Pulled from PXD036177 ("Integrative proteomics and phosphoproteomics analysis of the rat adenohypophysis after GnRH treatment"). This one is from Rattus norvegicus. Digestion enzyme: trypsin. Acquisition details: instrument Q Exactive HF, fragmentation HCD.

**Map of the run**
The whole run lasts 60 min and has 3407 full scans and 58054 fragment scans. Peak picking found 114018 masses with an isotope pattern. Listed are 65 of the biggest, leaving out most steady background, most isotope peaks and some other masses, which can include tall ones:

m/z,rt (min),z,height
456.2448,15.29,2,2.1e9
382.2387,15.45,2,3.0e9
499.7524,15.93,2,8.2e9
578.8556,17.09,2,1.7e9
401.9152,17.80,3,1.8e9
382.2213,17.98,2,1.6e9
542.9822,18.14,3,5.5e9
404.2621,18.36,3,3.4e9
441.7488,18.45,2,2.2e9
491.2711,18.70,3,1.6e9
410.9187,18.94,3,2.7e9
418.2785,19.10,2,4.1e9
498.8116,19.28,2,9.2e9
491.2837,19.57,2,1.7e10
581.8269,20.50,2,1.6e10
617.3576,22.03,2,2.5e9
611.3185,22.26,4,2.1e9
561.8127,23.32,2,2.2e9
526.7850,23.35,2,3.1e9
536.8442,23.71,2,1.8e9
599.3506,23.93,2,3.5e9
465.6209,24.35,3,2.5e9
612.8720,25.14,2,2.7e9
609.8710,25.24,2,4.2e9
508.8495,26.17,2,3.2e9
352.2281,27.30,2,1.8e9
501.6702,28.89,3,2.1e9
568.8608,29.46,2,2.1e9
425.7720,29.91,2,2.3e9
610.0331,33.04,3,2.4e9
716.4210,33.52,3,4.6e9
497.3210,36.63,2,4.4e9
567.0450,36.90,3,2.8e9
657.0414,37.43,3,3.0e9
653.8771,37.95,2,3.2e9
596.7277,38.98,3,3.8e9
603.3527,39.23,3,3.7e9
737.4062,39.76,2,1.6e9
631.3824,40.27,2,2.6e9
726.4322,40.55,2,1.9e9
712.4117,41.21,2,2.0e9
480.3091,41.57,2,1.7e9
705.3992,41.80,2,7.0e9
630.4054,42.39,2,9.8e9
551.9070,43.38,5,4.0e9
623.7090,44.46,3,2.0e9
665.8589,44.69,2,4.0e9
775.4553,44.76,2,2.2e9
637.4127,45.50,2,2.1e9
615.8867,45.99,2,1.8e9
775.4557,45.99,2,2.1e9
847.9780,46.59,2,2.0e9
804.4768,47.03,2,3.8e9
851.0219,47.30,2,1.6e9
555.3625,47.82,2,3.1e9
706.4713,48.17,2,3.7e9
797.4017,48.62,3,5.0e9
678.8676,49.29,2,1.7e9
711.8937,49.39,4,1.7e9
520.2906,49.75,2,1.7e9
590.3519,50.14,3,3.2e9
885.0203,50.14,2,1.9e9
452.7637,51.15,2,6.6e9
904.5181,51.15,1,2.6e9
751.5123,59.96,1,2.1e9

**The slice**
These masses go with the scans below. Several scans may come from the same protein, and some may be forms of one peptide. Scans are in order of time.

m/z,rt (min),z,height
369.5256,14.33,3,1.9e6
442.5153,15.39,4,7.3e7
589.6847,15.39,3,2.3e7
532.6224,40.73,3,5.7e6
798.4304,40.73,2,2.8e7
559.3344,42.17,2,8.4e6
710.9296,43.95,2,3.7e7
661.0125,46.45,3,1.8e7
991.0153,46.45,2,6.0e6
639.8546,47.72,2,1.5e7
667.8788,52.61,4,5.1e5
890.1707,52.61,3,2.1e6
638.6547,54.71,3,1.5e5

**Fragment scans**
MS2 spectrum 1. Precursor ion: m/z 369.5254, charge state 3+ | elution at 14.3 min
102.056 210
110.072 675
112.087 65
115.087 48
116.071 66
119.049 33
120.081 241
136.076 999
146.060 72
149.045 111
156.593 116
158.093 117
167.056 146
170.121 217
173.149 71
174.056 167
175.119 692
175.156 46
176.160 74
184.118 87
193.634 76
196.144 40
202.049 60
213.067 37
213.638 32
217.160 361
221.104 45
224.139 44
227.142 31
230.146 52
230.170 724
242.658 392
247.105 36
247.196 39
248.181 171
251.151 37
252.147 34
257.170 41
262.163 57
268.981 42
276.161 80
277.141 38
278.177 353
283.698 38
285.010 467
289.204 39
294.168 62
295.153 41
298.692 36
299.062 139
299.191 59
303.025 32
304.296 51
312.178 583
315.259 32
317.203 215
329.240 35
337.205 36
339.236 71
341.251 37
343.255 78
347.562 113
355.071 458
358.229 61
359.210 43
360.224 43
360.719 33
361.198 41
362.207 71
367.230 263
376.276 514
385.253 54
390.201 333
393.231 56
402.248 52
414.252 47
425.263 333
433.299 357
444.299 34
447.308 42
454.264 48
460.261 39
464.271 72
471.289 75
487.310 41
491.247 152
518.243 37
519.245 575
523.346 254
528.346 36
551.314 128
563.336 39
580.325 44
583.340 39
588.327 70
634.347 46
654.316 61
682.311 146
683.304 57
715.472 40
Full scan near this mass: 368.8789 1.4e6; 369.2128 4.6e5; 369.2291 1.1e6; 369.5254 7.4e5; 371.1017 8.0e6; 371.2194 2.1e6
Marked peaks: none made
Peptide matches: unassigned

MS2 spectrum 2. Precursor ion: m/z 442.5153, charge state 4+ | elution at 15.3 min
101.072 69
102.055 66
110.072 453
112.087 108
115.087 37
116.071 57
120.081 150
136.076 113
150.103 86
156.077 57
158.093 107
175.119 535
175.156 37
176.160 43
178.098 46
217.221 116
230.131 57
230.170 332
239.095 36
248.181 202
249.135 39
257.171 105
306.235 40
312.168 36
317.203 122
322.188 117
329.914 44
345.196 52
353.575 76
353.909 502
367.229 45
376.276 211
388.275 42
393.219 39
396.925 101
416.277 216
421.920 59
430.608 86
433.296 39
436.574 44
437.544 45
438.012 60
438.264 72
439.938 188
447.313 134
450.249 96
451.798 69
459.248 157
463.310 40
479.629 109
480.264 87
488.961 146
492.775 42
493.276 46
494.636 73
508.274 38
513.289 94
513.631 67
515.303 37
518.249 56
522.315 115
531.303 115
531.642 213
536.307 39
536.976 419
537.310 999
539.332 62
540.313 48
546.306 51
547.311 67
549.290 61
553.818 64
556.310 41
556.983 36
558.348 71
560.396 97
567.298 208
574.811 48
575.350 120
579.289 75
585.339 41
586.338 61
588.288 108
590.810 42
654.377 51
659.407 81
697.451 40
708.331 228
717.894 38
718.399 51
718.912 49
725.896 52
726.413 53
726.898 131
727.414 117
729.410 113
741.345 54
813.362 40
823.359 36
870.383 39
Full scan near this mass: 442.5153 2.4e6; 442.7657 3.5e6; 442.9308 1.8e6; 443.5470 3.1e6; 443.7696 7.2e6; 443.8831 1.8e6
Marked peaks:
- 175.119: y1
- 353.909: b3+++
- 230.170: whole tag
- 708.331: y5
- 531.642: b7+++
- 439.938: b5+++
- 120.081: imm(F)
- 488.961: b6+++
- 112.087: imm(R-NH3)
- 158.093: y1-NH3
- 396.925: b4+++
- 450.249: y3
- 659.407: b5++
- 579.289: y4
- 438.264: p-H2O++++ 13C
- 101.072: imm(Q)
- 102.055: imm(E)
- 438.012: p-H2O++++
- 590.810: y7++
- 823.359: y6
Peptide matches:
1. [+229.1629]-K[+229.1629]K[+229.1629]DEEFQR, 99%
Protein: Putative divalent cation/proton antiporter TMEM165 (Tmem165, Q4V899)

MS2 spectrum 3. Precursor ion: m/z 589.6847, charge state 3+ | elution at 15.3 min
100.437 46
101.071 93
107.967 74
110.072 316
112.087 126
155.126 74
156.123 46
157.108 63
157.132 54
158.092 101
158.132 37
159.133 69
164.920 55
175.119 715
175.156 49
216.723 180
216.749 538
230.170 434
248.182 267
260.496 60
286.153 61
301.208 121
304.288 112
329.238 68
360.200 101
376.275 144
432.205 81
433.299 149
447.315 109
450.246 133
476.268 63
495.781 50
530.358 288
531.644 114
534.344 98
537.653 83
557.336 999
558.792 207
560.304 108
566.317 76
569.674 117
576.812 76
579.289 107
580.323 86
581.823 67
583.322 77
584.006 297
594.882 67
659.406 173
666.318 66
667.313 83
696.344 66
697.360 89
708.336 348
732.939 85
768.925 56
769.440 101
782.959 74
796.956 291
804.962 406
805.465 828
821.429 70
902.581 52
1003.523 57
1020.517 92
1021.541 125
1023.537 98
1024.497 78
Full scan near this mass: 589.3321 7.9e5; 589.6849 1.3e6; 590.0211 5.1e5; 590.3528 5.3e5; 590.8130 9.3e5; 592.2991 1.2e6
The same neutral mass as scan 2, in a different charge state and at about the same time. Shared peaks include scan 2's b5++, y1, y3, y4 and y5.
Marked peaks:
- 175.119: y1
- 230.170: whole tag
- 708.336: y5
- 584.006: p-NH3+++
- 530.358: b3++
- 659.406: b5++
- 450.246: y3
- 112.087: imm(R-NH3)
- 579.289: y4
- 158.092: y1-NH3
- 101.071: imm(Q)
- 732.939: b6++
- 594.882: b4++
- 157.108: y1-H2O
- 286.153: y2-NH3
Peptide matches:
1. [+229.1629]-K[+229.1629]K[+229.1629]DEEFQR, 99%
Protein: Putative divalent cation/proton antiporter TMEM165 (Tmem165, Q4V899)

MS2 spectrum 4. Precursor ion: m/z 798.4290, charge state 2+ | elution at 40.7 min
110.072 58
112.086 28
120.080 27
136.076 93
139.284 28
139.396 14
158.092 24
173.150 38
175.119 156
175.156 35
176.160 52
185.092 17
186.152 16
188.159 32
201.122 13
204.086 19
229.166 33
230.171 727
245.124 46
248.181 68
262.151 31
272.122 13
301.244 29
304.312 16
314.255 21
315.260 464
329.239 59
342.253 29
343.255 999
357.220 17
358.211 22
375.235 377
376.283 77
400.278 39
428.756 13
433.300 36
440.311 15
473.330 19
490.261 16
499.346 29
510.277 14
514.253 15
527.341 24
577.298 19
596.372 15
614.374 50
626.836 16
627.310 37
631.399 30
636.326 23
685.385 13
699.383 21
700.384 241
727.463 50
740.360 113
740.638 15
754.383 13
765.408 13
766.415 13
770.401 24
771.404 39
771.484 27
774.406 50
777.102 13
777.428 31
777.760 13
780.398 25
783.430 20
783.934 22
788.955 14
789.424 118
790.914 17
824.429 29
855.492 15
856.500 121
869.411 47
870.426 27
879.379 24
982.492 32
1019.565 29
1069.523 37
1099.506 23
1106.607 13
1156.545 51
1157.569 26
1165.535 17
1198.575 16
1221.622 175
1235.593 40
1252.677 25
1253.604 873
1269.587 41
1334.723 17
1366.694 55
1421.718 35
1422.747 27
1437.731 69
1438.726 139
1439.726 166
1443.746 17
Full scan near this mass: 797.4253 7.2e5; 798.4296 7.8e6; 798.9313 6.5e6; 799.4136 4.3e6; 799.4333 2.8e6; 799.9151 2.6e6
Marked peaks:
- 343.255: b1
- 1253.604: y11
- 230.171: whole tag
- 315.260: a1
- 375.235: y3
- 1221.622: b9
- 175.119: y1
- 856.500: b6
- 789.424: p-H2O++
- 740.360: y6
- 136.076: imm(Y)
- 1156.545: y10
- 727.463: b5
- 614.374: b4
- 869.411: y7
- 245.124: y2-NH3
- 1235.593: y11-H2O
- 627.310: y11++
- 1069.523: y9
- 1421.718: b11
- 982.492: y8
- 262.151: y2
- 1019.565: b7
- 499.346: a3
- 112.086: imm(R-NH3)
- 527.341: b3
- 158.092: y1-NH3
- 358.211: y3-NH3
- 577.298: y5
- 185.092: int PS
- 357.220: y3-H2O
- 1334.723: b10
- 490.261: y4
- 596.372: b4-H2O
- 440.311: b2
- 514.253: int PSSIE
- 1106.607: b8
Peptide matches:
1. [+229.1629]-LPSSIEYSDLSR, 99%
Protein: Ubiquitin-protein ligase E3C (Ube3c, D3ZHB7)
Apparently also in the isolation window: [+229.1629]-VAVC[+57.0215]DMMEGK[+229.1629] [z=2] - b2 400.278, y2 433.300, b5 774.406, y5 824.429, b8 1165.535, y9 1269.587

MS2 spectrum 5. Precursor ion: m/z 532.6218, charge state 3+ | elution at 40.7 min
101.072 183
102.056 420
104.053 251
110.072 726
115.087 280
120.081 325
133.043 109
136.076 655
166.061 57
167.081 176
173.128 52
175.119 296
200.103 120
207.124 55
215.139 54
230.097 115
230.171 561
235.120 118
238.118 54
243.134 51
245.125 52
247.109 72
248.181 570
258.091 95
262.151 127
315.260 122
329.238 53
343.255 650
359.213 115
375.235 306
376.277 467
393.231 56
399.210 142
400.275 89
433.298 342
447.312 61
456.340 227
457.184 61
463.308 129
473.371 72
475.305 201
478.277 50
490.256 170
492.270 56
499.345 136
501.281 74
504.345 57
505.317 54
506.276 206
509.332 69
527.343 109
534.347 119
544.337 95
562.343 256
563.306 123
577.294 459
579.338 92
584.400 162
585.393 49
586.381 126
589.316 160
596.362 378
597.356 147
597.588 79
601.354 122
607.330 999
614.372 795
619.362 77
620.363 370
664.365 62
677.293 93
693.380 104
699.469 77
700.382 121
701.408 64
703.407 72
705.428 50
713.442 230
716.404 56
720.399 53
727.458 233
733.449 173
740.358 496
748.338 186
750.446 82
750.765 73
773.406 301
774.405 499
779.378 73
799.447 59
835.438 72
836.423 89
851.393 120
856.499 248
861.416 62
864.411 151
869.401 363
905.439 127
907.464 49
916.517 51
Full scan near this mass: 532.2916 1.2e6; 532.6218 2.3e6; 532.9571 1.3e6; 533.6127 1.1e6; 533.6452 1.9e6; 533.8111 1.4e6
Same neutral mass as scan 4, at another charge and at about the same time. Shared peaks include scan 4's b5, b6, y1, y2, y3, y5, y6 and y7.
Marked peaks:
- 614.372: b4
- 136.076: imm(Y)
- 343.255: b1
- 230.171: whole tag
- 740.358: y6
- 577.294: y5
- 102.056: imm(E)
- 596.362: b4-H2O
- 869.401: y7
- 375.235: y3
- 175.119: y1
- 856.499: b6
- 727.458: b5
- 499.345: a3
- 262.151: y2
- 586.381: a4
- 315.260: a1
- 851.393: y7-H2O
- 527.343: b3
- 509.332: b3-H2O
- 245.125: y2-NH3
Peptide matches:
1. [+229.1629]-LPSSIEYSDLSR, 99%
Protein: Ubiquitin-protein ligase E3C (Ube3c, D3ZHB7)

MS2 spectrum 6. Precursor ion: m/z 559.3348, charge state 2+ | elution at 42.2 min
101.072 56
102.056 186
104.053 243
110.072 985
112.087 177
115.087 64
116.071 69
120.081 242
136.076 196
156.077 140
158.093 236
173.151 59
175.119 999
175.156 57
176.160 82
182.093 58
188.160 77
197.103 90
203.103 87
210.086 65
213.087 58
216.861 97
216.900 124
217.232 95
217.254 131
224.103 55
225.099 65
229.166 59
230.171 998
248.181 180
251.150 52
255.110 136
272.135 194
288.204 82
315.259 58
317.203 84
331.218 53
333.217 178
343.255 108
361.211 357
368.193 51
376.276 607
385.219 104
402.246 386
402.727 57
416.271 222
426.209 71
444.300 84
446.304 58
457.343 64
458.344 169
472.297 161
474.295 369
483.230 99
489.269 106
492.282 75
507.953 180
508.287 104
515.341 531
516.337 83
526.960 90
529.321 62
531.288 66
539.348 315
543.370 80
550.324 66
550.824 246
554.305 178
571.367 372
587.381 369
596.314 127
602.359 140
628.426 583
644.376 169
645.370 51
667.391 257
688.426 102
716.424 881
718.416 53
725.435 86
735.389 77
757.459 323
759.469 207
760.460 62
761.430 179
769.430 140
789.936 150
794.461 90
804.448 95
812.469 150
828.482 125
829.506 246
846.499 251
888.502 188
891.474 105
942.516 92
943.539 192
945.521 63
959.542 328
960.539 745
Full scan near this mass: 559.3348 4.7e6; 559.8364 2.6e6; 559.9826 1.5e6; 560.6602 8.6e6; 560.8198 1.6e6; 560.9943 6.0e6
Marked peaks:
- 175.119: y1
- 230.171: whole tag
- 716.424: b4
- 402.246: y3
- 587.381: b3
- 474.295: b2
- 361.211: b1
- 757.459: y6
- 829.506: b5
- 550.824: p-NH3++
- 104.053: imm(M)
- 158.093: y1-NH3
- 272.135: y2-NH3
- 943.539: b6
- 102.056: imm(E)
- 333.217: a1
- 112.087: imm(R-NH3)
- 644.376: y5
- 385.219: y3-NH3
- 688.426: a4
- 550.324: p-H2O++
- 531.288: y4
- 446.304: a2
Peptide matches:
1. [+229.1629]-MLLELNR, 99%
Protein: IQ calmodulin-binding motif-containing protein 1 (Iqcb1, A0A8I5ZLP5)

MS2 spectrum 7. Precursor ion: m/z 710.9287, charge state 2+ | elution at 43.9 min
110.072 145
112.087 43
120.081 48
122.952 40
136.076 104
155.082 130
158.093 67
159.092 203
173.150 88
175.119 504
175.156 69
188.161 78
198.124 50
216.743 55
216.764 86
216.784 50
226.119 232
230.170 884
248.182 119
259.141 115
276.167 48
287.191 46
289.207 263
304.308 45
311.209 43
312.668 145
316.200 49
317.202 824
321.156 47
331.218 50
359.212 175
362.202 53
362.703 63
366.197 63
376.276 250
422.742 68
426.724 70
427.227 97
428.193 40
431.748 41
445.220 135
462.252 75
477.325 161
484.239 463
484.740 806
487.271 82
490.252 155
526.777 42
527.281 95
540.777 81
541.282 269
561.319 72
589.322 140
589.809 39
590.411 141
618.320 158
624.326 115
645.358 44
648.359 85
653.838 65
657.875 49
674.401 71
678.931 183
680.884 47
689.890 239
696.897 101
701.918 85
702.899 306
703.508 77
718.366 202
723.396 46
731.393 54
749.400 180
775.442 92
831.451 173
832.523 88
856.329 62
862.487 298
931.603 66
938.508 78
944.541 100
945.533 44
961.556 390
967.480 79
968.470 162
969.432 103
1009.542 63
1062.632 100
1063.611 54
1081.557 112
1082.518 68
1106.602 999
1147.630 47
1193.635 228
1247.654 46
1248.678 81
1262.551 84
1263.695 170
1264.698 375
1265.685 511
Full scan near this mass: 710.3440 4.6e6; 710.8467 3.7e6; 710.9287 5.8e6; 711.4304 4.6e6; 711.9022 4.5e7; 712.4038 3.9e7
Marked peaks:
- 230.170: whole tag
- 376.276: y1
- 718.366: b4
- 359.212: b1
- 831.451: b5
- 477.325: y2
- 490.252: b2
- 590.411: y3
- 589.322: b3
- 944.541: b6
- 1062.632: y7
- 832.523: y5
- 701.918: p-H2O++
- 462.252: a2
- 561.319: a3
- 931.603: y6
- 331.218: a1
Peptide matches:
1. [+229.1629]-EMVEIITK[+229.1629], 90%
Protein: Mitochondrial-processing peptidase subunit alpha (Pmpca, P20069)

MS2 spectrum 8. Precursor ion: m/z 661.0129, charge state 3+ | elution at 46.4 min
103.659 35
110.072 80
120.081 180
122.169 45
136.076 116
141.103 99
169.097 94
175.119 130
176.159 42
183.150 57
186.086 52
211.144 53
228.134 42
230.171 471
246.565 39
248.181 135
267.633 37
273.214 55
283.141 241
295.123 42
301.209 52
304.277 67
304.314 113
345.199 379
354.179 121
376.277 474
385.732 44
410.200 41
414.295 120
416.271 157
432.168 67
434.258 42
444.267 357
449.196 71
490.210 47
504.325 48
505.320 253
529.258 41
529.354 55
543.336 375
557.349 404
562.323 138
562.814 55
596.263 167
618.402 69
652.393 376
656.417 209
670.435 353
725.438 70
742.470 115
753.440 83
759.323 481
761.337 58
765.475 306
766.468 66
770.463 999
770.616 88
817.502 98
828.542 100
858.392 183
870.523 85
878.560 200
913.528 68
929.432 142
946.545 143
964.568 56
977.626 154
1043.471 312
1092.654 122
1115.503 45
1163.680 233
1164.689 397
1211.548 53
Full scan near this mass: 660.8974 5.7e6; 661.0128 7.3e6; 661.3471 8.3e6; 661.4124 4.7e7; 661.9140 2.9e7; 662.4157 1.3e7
Marked peaks:
- 770.463: b5
- 759.323: y5
- 230.171: whole tag
- 543.336: b3
- 1043.471: y8
- 283.141: int NPA
- 656.417: b4
- 858.392: y6
- 120.081: imm(F)
- 596.263: y4
- 929.432: y7
- 175.119: y1
- 354.179: int PANA
- 414.295: b2
- 136.076: imm(Y)
- 742.470: a5
- 753.440: b5-NH3
- 449.196: y3
- 432.168: y3-NH3
- 273.214: a1
- 1211.548: y10
- 301.209: b1
Peptide matches:
1. [+229.1629]-AIELNPANAVYFC[+57.0215]NR, 99%
Protein: Small glutamine-rich tetratricopeptide repeat-containing protein alpha (Sgta, O70593)
Apparently also in the isolation window: [+229.1629]-DVILFEK[+229.1629] [z=2] - y1 376.277, b2 444.267, y2 505.320, b3 557.349, y3 652.393, b4 670.435, y4 765.475, b5 817.502, y5 878.560, b6 946.545, y6 977.626

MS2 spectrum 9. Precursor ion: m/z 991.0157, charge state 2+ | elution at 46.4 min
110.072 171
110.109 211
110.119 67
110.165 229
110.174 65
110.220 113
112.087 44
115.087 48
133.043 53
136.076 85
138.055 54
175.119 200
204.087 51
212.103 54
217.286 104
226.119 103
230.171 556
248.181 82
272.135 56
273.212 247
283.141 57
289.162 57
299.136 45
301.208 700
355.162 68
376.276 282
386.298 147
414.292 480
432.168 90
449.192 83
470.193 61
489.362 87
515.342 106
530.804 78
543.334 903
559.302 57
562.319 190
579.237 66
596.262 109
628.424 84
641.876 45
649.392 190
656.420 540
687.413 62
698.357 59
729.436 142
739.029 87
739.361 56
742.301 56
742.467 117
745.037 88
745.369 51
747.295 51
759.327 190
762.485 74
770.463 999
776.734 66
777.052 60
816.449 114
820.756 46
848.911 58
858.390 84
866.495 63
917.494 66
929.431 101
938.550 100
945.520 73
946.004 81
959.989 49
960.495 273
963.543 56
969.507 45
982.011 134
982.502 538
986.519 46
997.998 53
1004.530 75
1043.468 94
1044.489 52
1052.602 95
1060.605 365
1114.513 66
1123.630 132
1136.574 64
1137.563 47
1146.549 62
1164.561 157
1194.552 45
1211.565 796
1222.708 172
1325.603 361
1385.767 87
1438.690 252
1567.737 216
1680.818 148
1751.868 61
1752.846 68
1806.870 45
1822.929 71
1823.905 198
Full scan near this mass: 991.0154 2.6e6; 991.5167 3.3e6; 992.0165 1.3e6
The same neutral mass as scan 8, in a different charge state and at about the same time. Shared peaks include that scan's y1, y3, y4, y5, y6, y7, y8 and y10.
Marked peaks:
- 770.463: b5
- 543.334: b3
- 1211.565: y10
- 301.208: b1
- 230.171: whole tag
- 656.420: b4
- 982.502: p-NH3++
- 414.292: b2
- 1325.603: y11
- 1438.690: y12
- 273.212: a1
- 1567.737: y13
- 175.119: y1
- 759.327: y5
- 1222.708: b10
- 1680.818: y14
- 386.298: a2
- 982.011: p-H2O++
- 1123.630: b9
- 742.467: a5
- 596.262: y4
- 515.342: a3
- 929.431: y7
- 938.550: b7
- 1052.602: b8
- 1043.468: y8
- 432.168: y3-NH3
- 1385.767: b11
- 136.076: imm(Y)
- 628.424: a4
- 858.390: y6
- 449.192: y3
- 1114.513: y9
- 579.237: y4-NH3
- 283.141: int NPA
- 289.162: y2
- 742.301: y5-NH3
- 272.135: y2-NH3
- 212.103: int NP
- 133.043: imm(C(cam))
- 112.087: imm(R-NH3)
Peptide matches:
1. [+229.1629]-AIELNPANAVYFC[+57.0215]NR, 99%
Protein: Small glutamine-rich tetratricopeptide repeat-containing protein alpha (Sgta, O70593)

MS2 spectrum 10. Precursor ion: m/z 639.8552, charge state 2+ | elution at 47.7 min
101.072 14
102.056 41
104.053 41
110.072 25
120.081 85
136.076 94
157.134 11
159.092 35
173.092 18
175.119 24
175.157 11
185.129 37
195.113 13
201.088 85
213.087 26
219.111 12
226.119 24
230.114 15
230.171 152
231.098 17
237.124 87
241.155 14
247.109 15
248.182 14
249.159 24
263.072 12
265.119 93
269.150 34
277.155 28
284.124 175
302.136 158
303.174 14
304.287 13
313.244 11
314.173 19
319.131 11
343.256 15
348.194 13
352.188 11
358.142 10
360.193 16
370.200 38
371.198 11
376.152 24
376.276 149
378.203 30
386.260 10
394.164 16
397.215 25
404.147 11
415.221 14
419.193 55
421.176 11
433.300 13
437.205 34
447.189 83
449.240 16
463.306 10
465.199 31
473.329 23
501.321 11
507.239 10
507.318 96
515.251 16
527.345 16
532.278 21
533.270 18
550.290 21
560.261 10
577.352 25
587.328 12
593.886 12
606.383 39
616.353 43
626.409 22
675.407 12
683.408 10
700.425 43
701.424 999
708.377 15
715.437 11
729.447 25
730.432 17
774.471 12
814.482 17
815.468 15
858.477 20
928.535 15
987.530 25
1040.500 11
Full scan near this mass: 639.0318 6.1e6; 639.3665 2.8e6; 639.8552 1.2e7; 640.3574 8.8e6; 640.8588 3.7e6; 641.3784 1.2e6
Marked peaks: none made
Peptide matches: none found

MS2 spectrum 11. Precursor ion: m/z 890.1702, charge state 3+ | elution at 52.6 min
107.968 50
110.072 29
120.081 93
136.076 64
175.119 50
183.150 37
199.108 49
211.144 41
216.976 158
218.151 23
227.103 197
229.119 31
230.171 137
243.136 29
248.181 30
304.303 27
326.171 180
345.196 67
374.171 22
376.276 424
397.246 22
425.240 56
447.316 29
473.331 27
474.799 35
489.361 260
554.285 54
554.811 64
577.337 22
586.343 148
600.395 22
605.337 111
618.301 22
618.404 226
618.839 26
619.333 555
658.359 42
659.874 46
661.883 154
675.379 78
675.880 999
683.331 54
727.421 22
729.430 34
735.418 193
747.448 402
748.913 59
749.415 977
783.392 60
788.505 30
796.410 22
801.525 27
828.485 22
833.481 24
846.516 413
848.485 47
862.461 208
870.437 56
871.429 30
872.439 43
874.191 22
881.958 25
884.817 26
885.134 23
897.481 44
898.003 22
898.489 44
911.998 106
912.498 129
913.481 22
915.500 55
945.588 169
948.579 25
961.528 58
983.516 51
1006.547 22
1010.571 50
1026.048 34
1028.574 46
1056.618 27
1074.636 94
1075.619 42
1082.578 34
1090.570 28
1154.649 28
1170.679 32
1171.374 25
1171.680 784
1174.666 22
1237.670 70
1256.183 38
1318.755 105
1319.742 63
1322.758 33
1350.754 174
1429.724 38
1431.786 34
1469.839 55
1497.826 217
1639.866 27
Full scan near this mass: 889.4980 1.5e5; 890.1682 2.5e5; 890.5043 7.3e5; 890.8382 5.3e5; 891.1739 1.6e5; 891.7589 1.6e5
Marked peaks:
- 675.880: b7++
- 749.415: b8++
- 1171.680: y8
- 619.333: b6++
- 376.276: y1
- 846.516: y5
- 747.448: y4
- 489.361: y2
- 618.404: y3
- 1497.826: b8
- 862.461: b10++
- 227.103: int PE
- 326.171: int PEV
- 1350.754: b7
- 945.588: y6
- 586.343: y8++
- 230.171: whole tag
- 912.498: b11++ 13C
- 911.998: b11++
- 1318.755: y9
- 1074.636: y7
- 120.081: imm(F)
- 1237.670: b6
- 345.196: b1
- 554.811: b5++
- 961.528: b12++
- 425.240: int PEVV
- 554.285: int PEVVE
- 683.331: int PEVVEE
- 199.108: int PE-CO
- 659.874: y9++
- 474.799: b4++
- 1026.048: b13++
- 729.430: y4-H2O
- 1322.758: a7
- 229.119: int EV
- 243.136: int EL
- 1090.570: b14++
- 1154.649: y8-NH3
- 801.525: b3
- 1056.618: y7-H2O
- 577.337: y8-H2O++
- 600.395: y3-H2O
- 374.171: int FPE
Peptide matches:
1. [+229.1629]-DK[+229.1629]VFC[+57.0215]ELFPEVVEEIK[+229.1629], 99%
Protein: Ubiquitin-conjugating enzyme E2 J2 (Ube2j2, A0A0G2K8C5)

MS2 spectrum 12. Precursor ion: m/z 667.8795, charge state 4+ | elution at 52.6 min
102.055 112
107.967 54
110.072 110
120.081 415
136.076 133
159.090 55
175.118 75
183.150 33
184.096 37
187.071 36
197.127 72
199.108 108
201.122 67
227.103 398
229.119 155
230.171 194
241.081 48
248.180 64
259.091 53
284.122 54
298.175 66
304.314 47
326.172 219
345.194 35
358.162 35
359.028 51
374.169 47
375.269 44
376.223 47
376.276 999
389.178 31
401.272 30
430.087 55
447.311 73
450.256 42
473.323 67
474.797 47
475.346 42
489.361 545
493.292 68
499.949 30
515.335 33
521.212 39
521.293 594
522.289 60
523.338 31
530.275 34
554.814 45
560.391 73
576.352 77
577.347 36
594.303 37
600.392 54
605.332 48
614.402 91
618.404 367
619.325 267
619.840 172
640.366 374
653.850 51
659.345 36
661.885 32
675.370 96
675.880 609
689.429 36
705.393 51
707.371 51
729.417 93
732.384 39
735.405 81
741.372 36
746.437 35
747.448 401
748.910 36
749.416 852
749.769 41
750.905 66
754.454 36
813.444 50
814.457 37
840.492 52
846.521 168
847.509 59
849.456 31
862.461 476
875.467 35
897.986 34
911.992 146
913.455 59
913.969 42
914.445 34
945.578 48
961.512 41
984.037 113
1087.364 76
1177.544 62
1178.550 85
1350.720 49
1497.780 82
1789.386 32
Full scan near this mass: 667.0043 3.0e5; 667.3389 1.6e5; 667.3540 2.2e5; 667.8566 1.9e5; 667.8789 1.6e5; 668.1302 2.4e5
Same neutral mass as scan 11, in a different charge state and at about the same time. The peaks in common include scan 11's b11++, b12++, y1, y2, y3, y4, y5 and y6.
Marked peaks:
- 376.276: y1
- 749.416: b8++
- 675.880: b7++
- 489.361: y2
- 862.461: b10++
- 120.081: imm(F)
- 747.448: y4
- 227.103: int PE
- 618.404: y3
- 619.325: b6++
- 326.172: int PEV
- 230.171: whole tag
- 846.521: y5
- 229.119: int EV
- 911.992: b11++
- 984.037: y14++
- 102.055: imm(E)
- 199.108: int PE-CO
- 201.122: int EV-CO
- 600.392: y3-H2O
- 259.091: int EE
- 945.578: y6
- 241.081: int EE-H2O
- 474.797: b4++
- 374.169: int FPE
- 554.814: b5++
- 961.512: b12++
- 577.347: y8-H2O++
- 358.162: int VEE
- 345.194: b1
- 401.272: b3++
Peptide matches:
1. [+229.1629]-DK[+229.1629]VFC[+57.0215]ELFPEVVEEIK[+229.1629], 99%
Protein: Ubiquitin-conjugating enzyme E2 J2 (Ube2j2, A0A0G2K8C5)

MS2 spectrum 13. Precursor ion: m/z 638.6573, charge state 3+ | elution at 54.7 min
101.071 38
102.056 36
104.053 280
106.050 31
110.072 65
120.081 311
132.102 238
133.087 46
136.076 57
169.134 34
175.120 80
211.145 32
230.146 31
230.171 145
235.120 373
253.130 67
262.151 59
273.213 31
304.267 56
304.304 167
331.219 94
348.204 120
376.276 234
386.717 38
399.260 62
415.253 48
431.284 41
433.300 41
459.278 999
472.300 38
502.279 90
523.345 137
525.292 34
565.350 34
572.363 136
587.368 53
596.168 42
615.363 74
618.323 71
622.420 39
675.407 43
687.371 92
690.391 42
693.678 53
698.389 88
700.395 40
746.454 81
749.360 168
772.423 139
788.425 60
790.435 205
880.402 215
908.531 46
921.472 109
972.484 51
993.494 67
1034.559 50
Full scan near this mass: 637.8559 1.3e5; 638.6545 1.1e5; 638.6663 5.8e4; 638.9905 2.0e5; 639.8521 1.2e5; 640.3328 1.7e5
Marked peaks:
- 459.278: b2
- 104.053: imm(M)
- 880.402: y7
- 790.435: b5
- 749.360: y6
- 230.171: whole tag
- 772.423: b5-H2O
- 572.363: b3
- 921.472: b6
- 331.219: b1
- 175.120: y1
- 618.323: y5
- 993.494: y8
- 262.151: y2
- 1034.559: b7
- 431.284: a2
- 101.071: imm(Q)
- 102.056: imm(E)
Peptide matches:
1. [+229.1629]-TQLMSMLMMNLESR, 99%
Protein: Mitochondrial-processing peptidase subunit alpha (Pmpca, P20069)

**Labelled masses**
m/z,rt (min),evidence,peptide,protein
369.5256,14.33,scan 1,unassigned,-
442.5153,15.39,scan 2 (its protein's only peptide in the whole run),[+229.1629]-K[+229.1629]K[+229.1629]DEEFQR,Tmem165 (rests on one peptide)
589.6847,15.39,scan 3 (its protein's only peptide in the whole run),[+229.1629]-K[+229.1629]K[+229.1629]DEEFQR,Tmem165 (rests on one peptide)
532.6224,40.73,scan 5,[+229.1629]-LPSSIEYSDLSR,Ube3c
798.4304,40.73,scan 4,[+229.1629]-LPSSIEYSDLSR,Ube3c
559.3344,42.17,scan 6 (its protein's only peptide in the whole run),[+229.1629]-MLLELNR,Iqcb1 (rests on one peptide)
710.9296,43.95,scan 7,[+229.1629]-EMVEIITK[+229.1629],Pmpca
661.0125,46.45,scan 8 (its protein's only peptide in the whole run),[+229.1629]-AIELNPANAVYFC[+57.0215]NR,Sgta (rests on one peptide)
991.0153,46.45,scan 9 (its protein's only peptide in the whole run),[+229.1629]-AIELNPANAVYFC[+57.0215]NR,Sgta (rests on one peptide)
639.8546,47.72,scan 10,unassigned,-
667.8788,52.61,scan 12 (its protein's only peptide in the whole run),[+229.1629]-DK[+229.1629]VFC[+57.0215]ELFPEVVEEIK[+229.1629],Ube2j2 (rests on one peptide)
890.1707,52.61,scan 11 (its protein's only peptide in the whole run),[+229.1629]-DK[+229.1629]VFC[+57.0215]ELFPEVVEEIK[+229.1629],Ube2j2 (rests on one peptide)
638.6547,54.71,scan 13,[+229.1629]-TQLMSMLMMNLESR,Pmpca

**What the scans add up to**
- Scans 7 and 13: 2 peptides of Mitochondrial-processing peptidase subunit alpha (Pmpca, P20069). These scans cover residues 402-409 and 428-441 of its 524 residues.